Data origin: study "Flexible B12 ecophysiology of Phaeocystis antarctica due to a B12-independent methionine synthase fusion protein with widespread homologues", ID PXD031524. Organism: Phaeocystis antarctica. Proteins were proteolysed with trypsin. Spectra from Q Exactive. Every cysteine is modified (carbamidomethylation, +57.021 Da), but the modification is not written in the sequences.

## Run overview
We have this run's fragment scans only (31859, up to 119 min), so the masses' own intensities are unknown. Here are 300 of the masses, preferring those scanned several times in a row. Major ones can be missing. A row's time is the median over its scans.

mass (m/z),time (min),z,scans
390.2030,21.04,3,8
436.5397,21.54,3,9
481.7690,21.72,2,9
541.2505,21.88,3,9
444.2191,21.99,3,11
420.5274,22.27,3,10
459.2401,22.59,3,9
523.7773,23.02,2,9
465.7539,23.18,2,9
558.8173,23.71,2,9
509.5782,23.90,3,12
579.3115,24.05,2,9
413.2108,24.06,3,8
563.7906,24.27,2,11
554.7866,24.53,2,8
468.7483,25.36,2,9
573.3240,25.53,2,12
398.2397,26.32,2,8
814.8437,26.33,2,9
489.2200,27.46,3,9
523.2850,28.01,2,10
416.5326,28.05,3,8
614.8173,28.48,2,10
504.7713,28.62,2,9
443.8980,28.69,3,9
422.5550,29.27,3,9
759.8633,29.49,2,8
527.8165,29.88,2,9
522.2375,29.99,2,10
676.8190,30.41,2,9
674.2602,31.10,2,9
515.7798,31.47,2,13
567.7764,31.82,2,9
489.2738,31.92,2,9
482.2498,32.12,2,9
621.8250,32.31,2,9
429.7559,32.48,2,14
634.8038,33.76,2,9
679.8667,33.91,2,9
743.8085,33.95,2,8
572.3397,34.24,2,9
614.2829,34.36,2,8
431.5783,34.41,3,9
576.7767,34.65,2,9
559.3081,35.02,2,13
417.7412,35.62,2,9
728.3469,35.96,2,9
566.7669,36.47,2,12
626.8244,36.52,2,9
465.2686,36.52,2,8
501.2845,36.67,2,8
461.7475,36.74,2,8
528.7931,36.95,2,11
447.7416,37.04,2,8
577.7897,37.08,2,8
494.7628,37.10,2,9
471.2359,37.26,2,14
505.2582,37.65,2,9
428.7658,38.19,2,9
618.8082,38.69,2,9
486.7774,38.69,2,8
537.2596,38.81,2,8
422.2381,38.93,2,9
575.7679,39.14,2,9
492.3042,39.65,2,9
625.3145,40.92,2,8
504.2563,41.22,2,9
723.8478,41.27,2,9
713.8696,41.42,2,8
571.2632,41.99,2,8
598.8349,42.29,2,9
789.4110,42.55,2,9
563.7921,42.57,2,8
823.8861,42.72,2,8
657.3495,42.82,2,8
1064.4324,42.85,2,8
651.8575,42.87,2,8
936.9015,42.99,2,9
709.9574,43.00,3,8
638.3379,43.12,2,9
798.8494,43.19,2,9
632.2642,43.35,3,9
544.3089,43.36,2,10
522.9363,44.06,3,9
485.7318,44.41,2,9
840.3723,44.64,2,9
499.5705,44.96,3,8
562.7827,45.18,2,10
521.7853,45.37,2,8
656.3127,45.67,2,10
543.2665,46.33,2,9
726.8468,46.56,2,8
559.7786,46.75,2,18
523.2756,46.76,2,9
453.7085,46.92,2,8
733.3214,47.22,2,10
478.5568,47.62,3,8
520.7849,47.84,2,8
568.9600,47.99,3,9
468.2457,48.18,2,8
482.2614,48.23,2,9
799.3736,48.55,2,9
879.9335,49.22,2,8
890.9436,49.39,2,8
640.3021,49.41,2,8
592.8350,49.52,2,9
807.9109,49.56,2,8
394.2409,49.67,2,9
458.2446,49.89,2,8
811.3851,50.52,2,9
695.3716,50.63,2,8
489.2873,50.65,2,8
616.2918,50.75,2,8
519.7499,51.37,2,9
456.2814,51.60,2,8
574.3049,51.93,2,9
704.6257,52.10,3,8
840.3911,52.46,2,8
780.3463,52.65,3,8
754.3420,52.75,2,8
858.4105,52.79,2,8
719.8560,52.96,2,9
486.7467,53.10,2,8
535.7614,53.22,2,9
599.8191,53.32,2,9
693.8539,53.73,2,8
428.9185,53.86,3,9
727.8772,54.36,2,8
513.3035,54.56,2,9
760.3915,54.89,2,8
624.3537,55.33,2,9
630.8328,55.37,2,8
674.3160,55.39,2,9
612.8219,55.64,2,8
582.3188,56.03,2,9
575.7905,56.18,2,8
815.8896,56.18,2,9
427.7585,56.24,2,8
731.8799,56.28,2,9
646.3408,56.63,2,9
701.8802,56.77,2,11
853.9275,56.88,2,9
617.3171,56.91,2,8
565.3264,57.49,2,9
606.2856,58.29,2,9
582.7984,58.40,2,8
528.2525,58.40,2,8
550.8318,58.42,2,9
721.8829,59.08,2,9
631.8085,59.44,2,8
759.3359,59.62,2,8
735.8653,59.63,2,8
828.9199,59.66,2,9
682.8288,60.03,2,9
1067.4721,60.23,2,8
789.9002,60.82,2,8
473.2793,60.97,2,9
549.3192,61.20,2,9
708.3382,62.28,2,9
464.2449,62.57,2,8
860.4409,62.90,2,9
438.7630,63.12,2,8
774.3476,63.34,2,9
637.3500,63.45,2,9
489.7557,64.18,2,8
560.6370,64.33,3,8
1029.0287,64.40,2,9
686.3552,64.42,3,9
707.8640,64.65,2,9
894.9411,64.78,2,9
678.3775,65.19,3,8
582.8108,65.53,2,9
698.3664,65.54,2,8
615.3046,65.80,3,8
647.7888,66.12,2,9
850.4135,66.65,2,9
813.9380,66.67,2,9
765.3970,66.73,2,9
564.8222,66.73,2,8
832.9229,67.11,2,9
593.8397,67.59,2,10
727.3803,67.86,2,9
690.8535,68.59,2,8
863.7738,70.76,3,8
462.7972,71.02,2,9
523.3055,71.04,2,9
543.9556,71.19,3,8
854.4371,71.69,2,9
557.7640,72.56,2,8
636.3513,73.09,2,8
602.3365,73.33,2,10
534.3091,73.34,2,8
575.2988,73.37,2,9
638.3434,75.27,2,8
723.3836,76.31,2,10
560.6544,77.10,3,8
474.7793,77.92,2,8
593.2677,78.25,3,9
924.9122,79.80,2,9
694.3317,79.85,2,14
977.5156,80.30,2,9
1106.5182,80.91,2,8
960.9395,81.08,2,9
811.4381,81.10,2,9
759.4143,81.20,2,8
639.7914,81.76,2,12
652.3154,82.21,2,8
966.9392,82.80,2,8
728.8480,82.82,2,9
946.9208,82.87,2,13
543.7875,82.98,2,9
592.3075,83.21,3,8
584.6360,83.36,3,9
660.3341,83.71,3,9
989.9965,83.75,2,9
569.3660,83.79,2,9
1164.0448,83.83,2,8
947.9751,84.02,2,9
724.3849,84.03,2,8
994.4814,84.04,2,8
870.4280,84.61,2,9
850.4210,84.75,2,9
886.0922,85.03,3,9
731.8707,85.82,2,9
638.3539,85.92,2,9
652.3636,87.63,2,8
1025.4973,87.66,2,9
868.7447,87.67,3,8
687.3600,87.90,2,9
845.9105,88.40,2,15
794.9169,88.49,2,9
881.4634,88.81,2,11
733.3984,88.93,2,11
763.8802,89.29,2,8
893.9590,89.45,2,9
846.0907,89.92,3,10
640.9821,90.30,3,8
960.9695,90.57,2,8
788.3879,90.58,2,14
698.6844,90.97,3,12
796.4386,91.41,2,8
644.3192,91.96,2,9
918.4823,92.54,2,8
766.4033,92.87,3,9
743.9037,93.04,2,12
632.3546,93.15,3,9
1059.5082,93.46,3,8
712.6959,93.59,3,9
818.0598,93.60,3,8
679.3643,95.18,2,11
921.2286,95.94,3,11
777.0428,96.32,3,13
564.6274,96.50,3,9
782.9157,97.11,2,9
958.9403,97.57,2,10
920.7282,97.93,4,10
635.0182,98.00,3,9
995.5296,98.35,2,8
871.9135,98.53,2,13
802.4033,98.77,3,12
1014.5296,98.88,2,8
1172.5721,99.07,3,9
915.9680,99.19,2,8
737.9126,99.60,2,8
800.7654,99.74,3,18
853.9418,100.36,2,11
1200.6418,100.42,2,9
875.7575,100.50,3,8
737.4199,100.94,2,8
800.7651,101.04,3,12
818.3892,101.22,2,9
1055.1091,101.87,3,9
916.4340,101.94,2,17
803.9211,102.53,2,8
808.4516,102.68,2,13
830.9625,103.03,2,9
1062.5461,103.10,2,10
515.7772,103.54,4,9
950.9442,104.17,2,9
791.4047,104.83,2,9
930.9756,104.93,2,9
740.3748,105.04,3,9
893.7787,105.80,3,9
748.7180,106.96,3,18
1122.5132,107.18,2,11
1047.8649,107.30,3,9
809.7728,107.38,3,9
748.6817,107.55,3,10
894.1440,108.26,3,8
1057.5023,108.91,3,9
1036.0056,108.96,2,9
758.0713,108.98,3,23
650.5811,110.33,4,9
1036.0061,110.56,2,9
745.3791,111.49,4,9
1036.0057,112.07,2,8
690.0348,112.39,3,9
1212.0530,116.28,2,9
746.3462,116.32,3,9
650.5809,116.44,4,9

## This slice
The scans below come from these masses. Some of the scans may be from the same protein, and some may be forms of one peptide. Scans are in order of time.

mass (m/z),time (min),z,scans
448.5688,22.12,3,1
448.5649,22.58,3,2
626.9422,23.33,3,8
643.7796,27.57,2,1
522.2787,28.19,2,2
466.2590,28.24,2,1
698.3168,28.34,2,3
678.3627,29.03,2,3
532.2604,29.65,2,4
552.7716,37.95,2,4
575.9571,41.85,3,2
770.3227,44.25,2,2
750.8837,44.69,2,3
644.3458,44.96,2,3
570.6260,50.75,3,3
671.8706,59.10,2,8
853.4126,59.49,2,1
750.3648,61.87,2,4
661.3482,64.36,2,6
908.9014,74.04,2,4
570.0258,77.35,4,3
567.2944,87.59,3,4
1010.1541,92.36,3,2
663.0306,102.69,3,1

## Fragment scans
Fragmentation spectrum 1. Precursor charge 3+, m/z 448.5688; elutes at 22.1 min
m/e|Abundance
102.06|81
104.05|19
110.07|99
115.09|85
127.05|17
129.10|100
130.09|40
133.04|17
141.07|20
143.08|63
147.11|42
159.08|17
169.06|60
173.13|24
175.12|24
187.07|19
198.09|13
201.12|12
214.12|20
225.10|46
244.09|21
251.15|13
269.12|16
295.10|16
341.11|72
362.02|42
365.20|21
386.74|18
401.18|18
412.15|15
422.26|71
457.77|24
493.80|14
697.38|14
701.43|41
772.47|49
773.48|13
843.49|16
Peak identities:
ion	m/z
y1-H2O	129.10
int(AA-CO)	115.09
a1	102.06
b4-H2O	341.11
y8++	422.26
int(AA)	143.08
b2-H2O	169.06
y7	772.47
y1	147.11
y6	701.43
y1-NH3	130.09
y9++	457.77
int(LS-CO)	173.13
b3	244.09
int(AAA)	214.12
b2	187.07
y7++	386.74
a2	159.08
y8	843.49
b5-H2O	412.15
int(LS)	201.12
Call: EGGDAAAATRPLSK (99%)
Protein: Uncharacterized protein (PANT1444_LOCUS14290, A0A7S0EXP5)

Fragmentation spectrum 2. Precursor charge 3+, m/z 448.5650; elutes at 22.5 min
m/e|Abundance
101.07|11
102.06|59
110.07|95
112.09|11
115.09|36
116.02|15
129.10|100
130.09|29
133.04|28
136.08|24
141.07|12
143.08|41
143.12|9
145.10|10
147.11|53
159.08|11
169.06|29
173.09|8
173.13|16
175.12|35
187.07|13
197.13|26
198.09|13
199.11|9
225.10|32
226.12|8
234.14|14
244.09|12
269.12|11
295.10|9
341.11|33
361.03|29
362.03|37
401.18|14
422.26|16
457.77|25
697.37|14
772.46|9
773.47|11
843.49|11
Same precursor as scan 1 and at about the same time. Shared peaks include that scan's b2, b3, y1, y7, y8++ and y9++.
Peak identities:
ion	m/z
y1-H2O	129.10
a1	102.06
y1	147.11
b4-H2O	341.11
b2-H2O	169.06
y1-NH3	130.09
y9++	457.77
y8++	422.26
y2	234.14
b2	187.07
b3	244.09
a2	159.08
Imm-R-NH3	112.09
y7	772.46
Call: EGGDAAAATRPLSK (90%)
Protein: Uncharacterized protein (PANT1444_LOCUS14290, A0A7S0EXP5)

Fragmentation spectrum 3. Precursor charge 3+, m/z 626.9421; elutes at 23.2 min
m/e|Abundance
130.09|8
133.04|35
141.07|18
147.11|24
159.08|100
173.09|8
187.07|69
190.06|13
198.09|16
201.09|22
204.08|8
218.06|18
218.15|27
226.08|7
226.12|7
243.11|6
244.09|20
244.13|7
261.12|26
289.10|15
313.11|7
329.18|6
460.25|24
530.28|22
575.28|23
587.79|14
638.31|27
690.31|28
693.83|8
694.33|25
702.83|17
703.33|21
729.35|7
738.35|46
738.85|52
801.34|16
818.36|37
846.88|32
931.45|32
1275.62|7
Peak identities:
ion	m/z
a2	159.08
b2	187.07
y13++ iso1	738.85
y13++	738.35
y7	818.36
Imm-C(cam)	133.04
y8	931.45
y15++	846.88
y6	690.31
y11++	638.31
y2	218.15
y12-NH3++	694.33
y4	460.25
y1	147.11
y5	575.28
y9++	530.28
int(AE)	201.09
y12++ iso1	703.33
b3	244.09
int(GC)	218.06
y12++	702.83
y7-NH3	801.34
int(AGC)	289.10
y10++	587.79
int(GC-CO)	190.06
int(AE-CO)	173.09
y1-NH3	130.09
y12-H2O++	693.83
y11	1275.62
int(DK)	244.13
y13-H2O++	729.35
b3-H2O	226.08
y3-NH3	329.18
int(NQ)	243.11
Call: DAGCAETDKLQDDNQAK (99%)
Protein: Uncharacterized protein (PANT1444_LOCUS19102, A0A7S0I0U9)

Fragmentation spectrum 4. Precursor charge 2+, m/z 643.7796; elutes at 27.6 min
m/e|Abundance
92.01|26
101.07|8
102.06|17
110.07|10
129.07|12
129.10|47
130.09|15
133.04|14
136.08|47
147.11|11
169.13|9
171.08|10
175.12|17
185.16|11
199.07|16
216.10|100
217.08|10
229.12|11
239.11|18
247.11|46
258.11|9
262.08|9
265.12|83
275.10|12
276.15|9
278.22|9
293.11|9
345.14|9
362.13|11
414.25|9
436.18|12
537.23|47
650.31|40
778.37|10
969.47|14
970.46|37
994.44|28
Peak identities:
ion	m/z
a2	265.12
y1-H2O	129.10
Imm-Y	136.08
y4	537.23
y5	650.31
y8	994.44
a1	102.06
int(SE-H2O)	199.07
y1-NH3	130.09
Imm-C(cam)	133.04
y3	436.18
b2-H2O	275.10
b3-H2O	362.13
y1	147.11
y6	778.37
int(SE)	217.08
int(SEQ)	345.14
y2	276.15
int(TC)	262.08
int(EQ)	258.11
b2	293.11
Imm-Q	101.07
Call: EYSEQLTCEK (99%)
Protein: Clathrin heavy chain (PANT1444_LOCUS15705, A0A7S0HVD5)

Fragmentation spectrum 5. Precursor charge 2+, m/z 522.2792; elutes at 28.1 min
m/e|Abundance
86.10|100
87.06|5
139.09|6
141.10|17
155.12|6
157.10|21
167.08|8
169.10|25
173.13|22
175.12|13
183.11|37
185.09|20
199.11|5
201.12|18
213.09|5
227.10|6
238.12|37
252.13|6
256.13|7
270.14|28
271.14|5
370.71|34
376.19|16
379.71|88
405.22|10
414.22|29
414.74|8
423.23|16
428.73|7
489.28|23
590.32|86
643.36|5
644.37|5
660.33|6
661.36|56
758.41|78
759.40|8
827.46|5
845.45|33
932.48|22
Peak identities:
ion	m/z
Imm-L/I	86.10
b2	157.10
y1	175.12
y5	660.33
b2-H2O	139.09
b3	271.14
Imm-N	87.06
Call: VGNLQEVER (98%)
Protein: Clathrin heavy chain (PANT1444_LOCUS15705, A0A7S0HVD5)

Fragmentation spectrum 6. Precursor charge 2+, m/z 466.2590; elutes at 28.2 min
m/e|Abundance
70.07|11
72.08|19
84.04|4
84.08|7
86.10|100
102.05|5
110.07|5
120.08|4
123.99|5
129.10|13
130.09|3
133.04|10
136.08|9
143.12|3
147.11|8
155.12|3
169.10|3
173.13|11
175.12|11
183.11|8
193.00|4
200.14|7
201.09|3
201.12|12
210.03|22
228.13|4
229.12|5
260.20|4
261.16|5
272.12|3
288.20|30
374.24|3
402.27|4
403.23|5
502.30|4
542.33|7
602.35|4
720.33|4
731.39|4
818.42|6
Peak identities:
ion	m/z
Imm-L/I	86.10
y1-H2O	129.10
b2	201.12
a2	173.13
b2-H2O	183.11
y1	147.11
Imm-K-NH3	84.08
y8	818.42
Imm-E	102.05
y7	731.39
Imm-E-H2O	84.04
y6	602.35
y4	402.27
y2	260.20
y1-NH3	130.09
int(EA)	201.09
int(AEA)	272.12
Call: LSEAEAALK (99%)
Protein: Uncharacterized protein (PANT1444_LOCUS19102, A0A7S0I0U9)

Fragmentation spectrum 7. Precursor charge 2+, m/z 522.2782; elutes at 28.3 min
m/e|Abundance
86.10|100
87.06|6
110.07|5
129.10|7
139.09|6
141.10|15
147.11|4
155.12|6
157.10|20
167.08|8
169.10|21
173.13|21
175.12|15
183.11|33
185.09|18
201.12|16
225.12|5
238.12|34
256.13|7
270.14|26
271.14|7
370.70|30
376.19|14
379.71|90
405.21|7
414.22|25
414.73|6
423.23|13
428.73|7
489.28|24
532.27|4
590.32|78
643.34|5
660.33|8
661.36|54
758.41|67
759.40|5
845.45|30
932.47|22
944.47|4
The same precursor as scan 5 and at about the same time. Shared peaks include scan 5's b2, b3, y1 and y5.
Peak identities:
ion	m/z
Imm-L/I	86.10
b2	157.10
y1	175.12
y5	660.33
a2	129.10
b3	271.14
Imm-N	87.06
b2-H2O	139.09
y4	532.27
y8	944.47
Call: VGNLQEVER (99%)
Protein: Clathrin heavy chain (PANT1444_LOCUS15705, A0A7S0HVD5)

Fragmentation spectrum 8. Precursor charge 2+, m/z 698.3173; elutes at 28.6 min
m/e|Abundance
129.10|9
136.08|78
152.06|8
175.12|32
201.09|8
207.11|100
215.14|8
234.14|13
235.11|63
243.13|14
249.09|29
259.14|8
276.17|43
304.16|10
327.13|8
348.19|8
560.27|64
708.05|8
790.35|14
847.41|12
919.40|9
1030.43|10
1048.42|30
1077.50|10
Peak identities:
ion	m/z
a2	207.11
Imm-Y	136.08
y5	560.27
b2	235.11
int(LE)	243.13
y7	790.35
y2	234.14
b9-NH3	1030.43
y8	919.40
y1-H2O	129.10
b3	348.19
int(PND)	327.13
int(LE-CO)	215.14
Call: AYLEETEPNDSK (99%)
Protein: Uncharacterized protein (PANT1444_LOCUS19508, A0A7S0I1W4)

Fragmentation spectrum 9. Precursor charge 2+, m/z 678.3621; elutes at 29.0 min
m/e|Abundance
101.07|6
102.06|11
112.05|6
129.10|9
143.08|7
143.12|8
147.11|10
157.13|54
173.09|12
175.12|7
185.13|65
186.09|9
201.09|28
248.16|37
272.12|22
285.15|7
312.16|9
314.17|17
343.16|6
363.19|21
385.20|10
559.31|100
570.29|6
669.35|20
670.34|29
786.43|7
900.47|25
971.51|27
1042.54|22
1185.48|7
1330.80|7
Peak identities:
ion	m/z
y5	559.31
b2	185.13
a2	157.13
y2	248.16
y6-NH3	670.34
int(AE)	201.09
y9	971.51
y8	900.47
int(AEA)	272.12
y10	1042.54
y3	363.19
b7	669.35
b3	314.17
int(AE-CO)	173.09
Imm-E	102.06
b4	385.20
y1	147.11
y1-H2O	129.10
int(PVD)	312.16
int(AN)	186.09
int(ANV)	285.15
y7	786.43
int(AA)	143.08
int(AEAA)	343.16
b6	570.29
Imm-Q	101.07
Call: LAEAANVQPVDTK (99%)
Protein: Uncharacterized protein (PANT1444_LOCUS1349, A0A7S0DZ20)

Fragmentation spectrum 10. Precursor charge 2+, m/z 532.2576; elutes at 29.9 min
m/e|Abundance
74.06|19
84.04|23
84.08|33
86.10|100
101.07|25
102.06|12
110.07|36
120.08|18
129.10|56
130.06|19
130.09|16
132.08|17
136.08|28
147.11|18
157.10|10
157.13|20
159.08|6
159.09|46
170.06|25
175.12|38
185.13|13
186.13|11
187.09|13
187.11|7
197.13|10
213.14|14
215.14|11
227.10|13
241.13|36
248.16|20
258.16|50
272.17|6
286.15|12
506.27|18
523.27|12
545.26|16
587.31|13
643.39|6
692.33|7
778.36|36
Peak identities:
ion	m/z
y1-H2O	129.10
a2	258.16
Imm-W	159.09
y7	778.36
Imm-K-NH3	84.08
y2	248.16
Imm-T	74.06
y1	147.11
y1-NH3	130.09
b2	286.15
Call: WVSVDNDTK (90%)
Protein: Uncharacterized protein (PANT1444_LOCUS14049, A0A7S0EWD1)

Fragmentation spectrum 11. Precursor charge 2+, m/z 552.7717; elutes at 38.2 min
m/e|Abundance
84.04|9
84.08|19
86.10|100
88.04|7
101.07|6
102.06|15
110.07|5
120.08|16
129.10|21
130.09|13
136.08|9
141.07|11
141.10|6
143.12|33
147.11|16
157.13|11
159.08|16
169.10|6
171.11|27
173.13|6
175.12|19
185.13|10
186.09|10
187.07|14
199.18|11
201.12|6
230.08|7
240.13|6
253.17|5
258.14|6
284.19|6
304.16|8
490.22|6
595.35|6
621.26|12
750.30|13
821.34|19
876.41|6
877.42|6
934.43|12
Peak identities:
ion	m/z
Imm-L/I	86.10
a2	143.12
b2	171.11
y7	821.34
y1	175.12
int(GE-CO)	159.08
Imm-E	102.06
int(GE)	187.07
y6	750.30
y8	934.43
y5	621.26
int(LA-CO)	157.13
int(LA)	185.13
Imm-E-H2O	84.04
y2	304.16
b3	284.19
y4	490.22
Call: AVLAEMGEER (99%)
Protein: Uncharacterized protein (PANT1444_LOCUS14289, A0A7S0EXA9)

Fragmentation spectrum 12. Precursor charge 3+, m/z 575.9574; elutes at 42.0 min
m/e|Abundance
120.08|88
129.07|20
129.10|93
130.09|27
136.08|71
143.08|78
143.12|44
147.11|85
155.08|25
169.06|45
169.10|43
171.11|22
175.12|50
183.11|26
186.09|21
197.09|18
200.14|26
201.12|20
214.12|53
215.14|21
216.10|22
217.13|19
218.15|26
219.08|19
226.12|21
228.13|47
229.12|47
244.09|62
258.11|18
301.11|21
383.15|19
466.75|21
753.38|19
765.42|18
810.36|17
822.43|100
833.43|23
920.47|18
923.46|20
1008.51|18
Peak identities:
ion	m/z
y1-H2O	129.10
y1	147.11
b2	214.12
y1-NH3	130.09
b4-NH3	383.15
b2-NH3	197.09
b8-NH3	810.36
Call: VNEGVQEAAVHNALM(ox)K (60%)
Protein: Clathrin heavy chain (PANT1444_LOCUS15705, A0A7S0HVD5), if the peptide is right

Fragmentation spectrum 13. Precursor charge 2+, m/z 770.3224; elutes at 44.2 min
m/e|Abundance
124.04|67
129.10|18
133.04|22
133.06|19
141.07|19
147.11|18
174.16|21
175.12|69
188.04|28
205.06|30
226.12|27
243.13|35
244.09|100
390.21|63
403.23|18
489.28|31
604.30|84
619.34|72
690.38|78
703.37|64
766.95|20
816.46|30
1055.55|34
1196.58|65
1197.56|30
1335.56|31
Peak identities:
ion	m/z
y5	604.30
y1	175.12
y6	703.37
y3	390.21
y4	489.28
y11	1335.56
y7	816.46
b2	205.06
Imm-C(cam)	133.04
b2-CH4SO	141.07
Call: GM(ox)CDDELVDVTNR (99%)
Protein: Clathrin heavy chain (PANT1444_LOCUS15705, A0A7S0HVD5)

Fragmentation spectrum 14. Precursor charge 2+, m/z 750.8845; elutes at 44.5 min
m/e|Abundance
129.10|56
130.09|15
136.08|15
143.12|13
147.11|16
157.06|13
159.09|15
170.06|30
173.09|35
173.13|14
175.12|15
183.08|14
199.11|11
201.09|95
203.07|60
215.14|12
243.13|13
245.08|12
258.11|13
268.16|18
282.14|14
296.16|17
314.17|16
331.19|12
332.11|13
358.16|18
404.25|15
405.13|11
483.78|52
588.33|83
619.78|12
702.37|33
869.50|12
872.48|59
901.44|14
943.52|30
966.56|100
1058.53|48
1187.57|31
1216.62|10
Peak identities:
ion	m/z
b2	201.09
y6	588.33
y9	872.48
y1-H2O	129.10
y11	1058.53
a2	173.09
y7	702.37
y10	943.52
int(LED)	358.16
b3-H2O	296.16
y1	147.11
b3	314.17
y1-NH3	130.09
y4	404.25
b2-H2O	183.08
int(LE)	243.13
int(ED)	245.08
int(LE-CO)	215.14
Call: EALEDAGLNPSGTVK (90%)
Protein: Ketosynthase family 3 (KS3) domain-containing protein (PANT1444_LOCUS3991, A0A7S0E519)

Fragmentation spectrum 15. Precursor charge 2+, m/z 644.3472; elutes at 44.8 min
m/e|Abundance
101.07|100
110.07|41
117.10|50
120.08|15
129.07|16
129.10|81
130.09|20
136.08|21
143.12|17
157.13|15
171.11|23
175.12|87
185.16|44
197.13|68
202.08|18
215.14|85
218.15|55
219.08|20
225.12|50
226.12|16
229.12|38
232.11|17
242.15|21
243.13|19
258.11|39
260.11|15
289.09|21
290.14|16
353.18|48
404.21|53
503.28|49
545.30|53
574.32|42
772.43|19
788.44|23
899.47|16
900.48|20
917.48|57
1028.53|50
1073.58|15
Peak identities:
ion	m/z
Imm-Q	101.07
a2	215.14
y1-H2O	129.10
y9	917.48
y2	218.15
y4	404.21
y10-NH3	1028.53
b2-H2O	225.12
y5	503.28
b3-H2O	353.18
y6	574.32
int(ADA)	258.11
y8	788.44
int(AVA)	242.15
y1-NH3	130.09
b2	243.13
y9-H2O	899.47
Call: ELQETLAVADAK (90%)
Protein: Nop domain-containing protein (PANT1444_LOCUS20872, A0A7S0NG10)

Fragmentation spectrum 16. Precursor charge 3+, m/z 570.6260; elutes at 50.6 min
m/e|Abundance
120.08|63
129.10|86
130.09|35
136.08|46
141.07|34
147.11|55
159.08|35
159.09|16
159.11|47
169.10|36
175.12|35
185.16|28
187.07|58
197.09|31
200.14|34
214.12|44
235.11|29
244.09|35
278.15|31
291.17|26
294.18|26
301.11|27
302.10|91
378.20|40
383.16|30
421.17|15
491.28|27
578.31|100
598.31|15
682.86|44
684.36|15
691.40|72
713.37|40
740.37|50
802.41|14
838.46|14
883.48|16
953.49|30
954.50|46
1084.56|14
Peak identities:
ion	m/z
y1-H2O	129.10
y1	147.11
y14-NH3++	740.37
y9	954.50
b2	214.12
y6	713.37
y1-NH3	130.09
y2	278.15
b2-NH3	197.09
b4-NH3	383.16
int(NEG)	301.11
y8	883.48
y13++	684.36
Call: VNEGVQEAAVHNALMK (90%)
Protein: Clathrin heavy chain (PANT1444_LOCUS15705, A0A7S0HVD5)

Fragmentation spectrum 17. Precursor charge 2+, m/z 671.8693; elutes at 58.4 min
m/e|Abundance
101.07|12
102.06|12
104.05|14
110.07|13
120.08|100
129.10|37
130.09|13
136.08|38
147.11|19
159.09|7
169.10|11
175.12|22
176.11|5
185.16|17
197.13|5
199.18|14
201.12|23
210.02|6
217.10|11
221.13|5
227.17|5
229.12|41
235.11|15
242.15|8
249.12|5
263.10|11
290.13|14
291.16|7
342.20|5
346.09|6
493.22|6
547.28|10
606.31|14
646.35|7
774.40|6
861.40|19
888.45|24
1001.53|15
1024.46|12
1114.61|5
Peak identities:
ion	m/z
b2	229.12
y1-H2O	129.10
y8	888.45
a2	201.12
y1	147.11
y9	1001.53
Imm-M	104.05
y1-NH3	130.09
a1	102.06
y10	1114.61
b3	342.20
Call: EVLLP(ox)EPM(ox)AIAK (35%)
Protein: Uncharacterized protein (PANT1444_LOCUS1349, A0A7S0DZ20), if the peptide is right

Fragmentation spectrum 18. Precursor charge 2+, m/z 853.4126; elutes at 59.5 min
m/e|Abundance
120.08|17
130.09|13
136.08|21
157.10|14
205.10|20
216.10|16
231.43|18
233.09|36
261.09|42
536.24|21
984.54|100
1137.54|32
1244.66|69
Peak identities:
ion	m/z
y10	984.54
y12	1244.66
b2	233.09
Imm-Y	136.08
a2	205.10
Call: TMNDPYPLAGAEVATR (60%)
Protein: Uncharacterized protein (PANT1444_LOCUS10575, A0A7S0HII1), if the peptide is right

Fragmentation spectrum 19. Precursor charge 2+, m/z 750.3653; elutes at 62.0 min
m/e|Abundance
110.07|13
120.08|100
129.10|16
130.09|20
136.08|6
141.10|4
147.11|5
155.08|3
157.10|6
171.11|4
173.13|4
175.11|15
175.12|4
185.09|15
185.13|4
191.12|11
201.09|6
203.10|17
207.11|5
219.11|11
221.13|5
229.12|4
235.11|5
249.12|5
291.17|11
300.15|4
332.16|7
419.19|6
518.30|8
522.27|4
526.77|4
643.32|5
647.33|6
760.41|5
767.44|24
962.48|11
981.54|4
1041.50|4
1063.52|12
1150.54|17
Peak identities:
ion	m/z
Imm-F	120.08
y1-NH3	130.09
b2	203.10
y11	1150.54
y1-H2O	129.10
b2-H2O	185.09
a2	175.11
y10	1063.52
y3	291.17
y9	962.48
y5	518.30
b3-H2O	332.16
y6	647.33
b4-H2O	419.19
int(FS)	235.11
int(TF-CO)	221.13
y1	147.11
int(FS-CO)	207.11
int(TF)	249.12
y7	760.41
int(DL)	229.12
Call: TTFSTSDLENLSGK (99%)
Protein: Magnesium-protoporphyrin IX methyltransferase C-terminal domain-containing protein (PANT1444_LOCUS17697, A0A7S0HX88)

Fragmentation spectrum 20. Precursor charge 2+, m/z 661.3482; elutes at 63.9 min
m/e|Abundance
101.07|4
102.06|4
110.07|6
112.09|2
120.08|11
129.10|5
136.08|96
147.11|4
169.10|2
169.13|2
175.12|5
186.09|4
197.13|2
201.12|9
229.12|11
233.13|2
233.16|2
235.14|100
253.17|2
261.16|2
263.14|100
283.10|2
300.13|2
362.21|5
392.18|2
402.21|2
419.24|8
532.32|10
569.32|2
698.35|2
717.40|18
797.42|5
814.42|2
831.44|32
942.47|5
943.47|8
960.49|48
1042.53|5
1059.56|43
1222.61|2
Peak identities: no ion series assigned
Call: no peptide assigned

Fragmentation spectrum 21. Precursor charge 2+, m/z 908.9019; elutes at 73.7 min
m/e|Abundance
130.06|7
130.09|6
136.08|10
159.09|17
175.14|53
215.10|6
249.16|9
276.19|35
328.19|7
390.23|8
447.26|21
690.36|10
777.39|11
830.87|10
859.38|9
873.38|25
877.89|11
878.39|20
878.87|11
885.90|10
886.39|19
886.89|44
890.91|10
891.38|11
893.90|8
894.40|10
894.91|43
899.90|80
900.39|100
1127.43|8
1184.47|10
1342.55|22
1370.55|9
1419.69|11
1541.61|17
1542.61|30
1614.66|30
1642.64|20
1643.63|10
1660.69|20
Peak identities: no ion series assigned
Call: unknown

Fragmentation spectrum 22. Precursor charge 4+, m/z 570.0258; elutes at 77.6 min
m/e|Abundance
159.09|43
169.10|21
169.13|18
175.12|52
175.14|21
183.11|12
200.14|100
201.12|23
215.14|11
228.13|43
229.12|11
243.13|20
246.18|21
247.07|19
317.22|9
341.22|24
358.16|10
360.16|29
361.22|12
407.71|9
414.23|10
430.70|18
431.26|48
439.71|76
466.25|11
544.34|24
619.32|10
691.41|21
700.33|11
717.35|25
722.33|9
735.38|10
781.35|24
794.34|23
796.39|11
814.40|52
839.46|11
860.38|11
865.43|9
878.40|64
Peak identities: no ion series assigned
Call: unknown

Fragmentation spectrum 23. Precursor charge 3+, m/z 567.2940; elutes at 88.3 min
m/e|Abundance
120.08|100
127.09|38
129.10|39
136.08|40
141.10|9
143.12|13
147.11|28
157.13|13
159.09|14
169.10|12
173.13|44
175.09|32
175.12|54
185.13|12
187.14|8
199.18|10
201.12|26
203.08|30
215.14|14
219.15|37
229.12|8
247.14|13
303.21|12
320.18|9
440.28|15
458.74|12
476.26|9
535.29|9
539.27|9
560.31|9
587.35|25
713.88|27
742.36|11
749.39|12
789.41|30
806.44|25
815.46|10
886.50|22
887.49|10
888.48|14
Peak identities:
ion	m/z
y1	175.12
a2	175.09
b2	203.08
y6	789.41
y12++	713.88
y7	888.48
y2	303.21
y13++	749.39
y12+++	476.26
Call: AMAPAEQLVEEVEKR (90%)
Protein: Clathrin heavy chain (PANT1444_LOCUS15705, A0A7S0HVD5)

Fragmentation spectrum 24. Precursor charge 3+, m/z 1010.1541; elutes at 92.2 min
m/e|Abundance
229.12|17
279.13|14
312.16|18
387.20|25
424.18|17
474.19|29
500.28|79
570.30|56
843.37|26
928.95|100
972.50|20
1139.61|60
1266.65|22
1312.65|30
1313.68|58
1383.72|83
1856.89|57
Peak identities:
ion	m/z
y17++	928.95
y12	1383.72
y4	500.28
y10	1139.61
y17	1856.89
y10++	570.30
b26-H2O++	1312.65
int(PGGFD)	474.19
y3	387.20
b3-H2O	312.16
b2	229.12
Call: EVTPSSGSDALQPGGFDPFPADKLDIPDR (60%)
Protein: Uncharacterized protein (PANT1444_LOCUS19102, A0A7S0I0U9), if the peptide is right

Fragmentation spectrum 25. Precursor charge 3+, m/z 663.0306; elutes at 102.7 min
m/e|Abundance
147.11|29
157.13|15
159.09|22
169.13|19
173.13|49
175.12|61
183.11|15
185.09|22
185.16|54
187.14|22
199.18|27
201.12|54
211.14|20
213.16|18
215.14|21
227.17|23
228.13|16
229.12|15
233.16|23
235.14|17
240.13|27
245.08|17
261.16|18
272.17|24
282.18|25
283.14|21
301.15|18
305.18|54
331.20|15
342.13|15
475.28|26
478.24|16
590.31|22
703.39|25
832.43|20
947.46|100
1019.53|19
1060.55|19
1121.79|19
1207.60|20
Peak identities:
ion	m/z
y9	947.46
y3	305.18
y1	147.11
b2-H2O	240.13
y5	475.28
int(PAI)	282.18
y7	703.39
y6	590.31
b3-NH3++	185.09
y11	1207.60
y8	832.43
y10	1060.55
int(AVG)	228.13
Call: EKQPAIIFIDELDAVGTK (99%)
Protein: AAA+ ATPase domain-containing protein (PANT1444_LOCUS8050, A0A7S0HI73)

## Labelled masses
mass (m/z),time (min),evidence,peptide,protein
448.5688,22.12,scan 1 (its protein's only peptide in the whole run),EGGDAAAATRPLSK,Uncharacterized protein (A0A7S0EXP5) (rests on one peptide)
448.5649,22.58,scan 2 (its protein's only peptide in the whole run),EGGDAAAATRPLSK,Uncharacterized protein (A0A7S0EXP5) (rests on one peptide)
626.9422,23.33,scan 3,DAGCAETDKLQDDNQAK,Uncharacterized protein (A0A7S0I0U9)
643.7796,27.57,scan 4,EYSEQLTCEK,Clathrin heavy chain (A0A7S0HVD5)
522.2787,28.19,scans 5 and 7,VGNLQEVER,Clathrin heavy chain (A0A7S0HVD5)
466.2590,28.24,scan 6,LSEAEAALK,Uncharacterized protein (A0A7S0I0U9)
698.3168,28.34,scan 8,AYLEETEPNDSK,Uncharacterized protein (A0A7S0I1W4)
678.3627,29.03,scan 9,LAEAANVQPVDTK,Uncharacterized protein (A0A7S0DZ20)
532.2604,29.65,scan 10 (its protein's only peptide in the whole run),WVSVDNDTK,Uncharacterized protein (A0A7S0EWD1) (rests on one peptide)
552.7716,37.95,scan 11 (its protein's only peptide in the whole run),AVLAEMGEER,Uncharacterized protein (A0A7S0EXA9) (rests on one peptide)
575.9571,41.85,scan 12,VNEGVQEAAVHNALM(ox)K (uncertain),"Clathrin heavy chain (A0A7S0HVD5), if the peptide is right"
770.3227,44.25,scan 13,GM(ox)CDDELVDVTNR,Clathrin heavy chain (A0A7S0HVD5)
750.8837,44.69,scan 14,EALEDAGLNPSGTVK,Ketosynthase family 3 (KS3) domain-containing protein (A0A7S0E519)
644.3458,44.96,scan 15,ELQETLAVADAK,Nop domain-containing protein (A0A7S0NG10)
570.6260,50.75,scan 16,VNEGVQEAAVHNALMK,Clathrin heavy chain (A0A7S0HVD5)
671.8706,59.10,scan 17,EVLLP(ox)EPM(ox)AIAK (only a guess),"Uncharacterized protein (A0A7S0DZ20), if the peptide is right"
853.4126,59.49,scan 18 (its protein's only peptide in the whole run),TMNDPYPLAGAEVATR (uncertain),"Uncharacterized protein (A0A7S0HII1), if the peptide is right (rests on one peptide)"
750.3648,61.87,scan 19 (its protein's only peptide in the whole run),TTFSTSDLENLSGK,Magnesium-protoporphyrin IX methyltransferase C-terminal domain-containing protein (A0A7S0HX88) (rests on one peptide)
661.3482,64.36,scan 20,not assigned,-
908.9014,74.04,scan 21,not assigned,-
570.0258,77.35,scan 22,not assigned,-
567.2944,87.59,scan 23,AMAPAEQLVEEVEKR,Clathrin heavy chain (A0A7S0HVD5)
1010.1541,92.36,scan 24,EVTPSSGSDALQPGGFDPFPADKLDIPDR (uncertain),"Uncharacterized protein (A0A7S0I0U9), if the peptide is right"
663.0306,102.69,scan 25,EKQPAIIFIDELDAVGTK,AAA+ ATPase domain-containing protein (A0A7S0HI73)

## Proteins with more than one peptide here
- Scans 3 and 6: 2 peptides of Uncharacterized protein (PANT1444_LOCUS19102, A0A7S0I0U9). These scans cover residues 92-108 and 356-364 of its 1040 residues. Scan 24 may belong here too.
- Scans 4, 5, 7, 13, 16 and 23: 5 peptides of Clathrin heavy chain (PANT1444_LOCUS15705, A0A7S0HVD5). These scans cover residues 7-16, 57-65, 157-171, 185-200 and 243-255 of its 342 residues. Scan 12 may belong here too.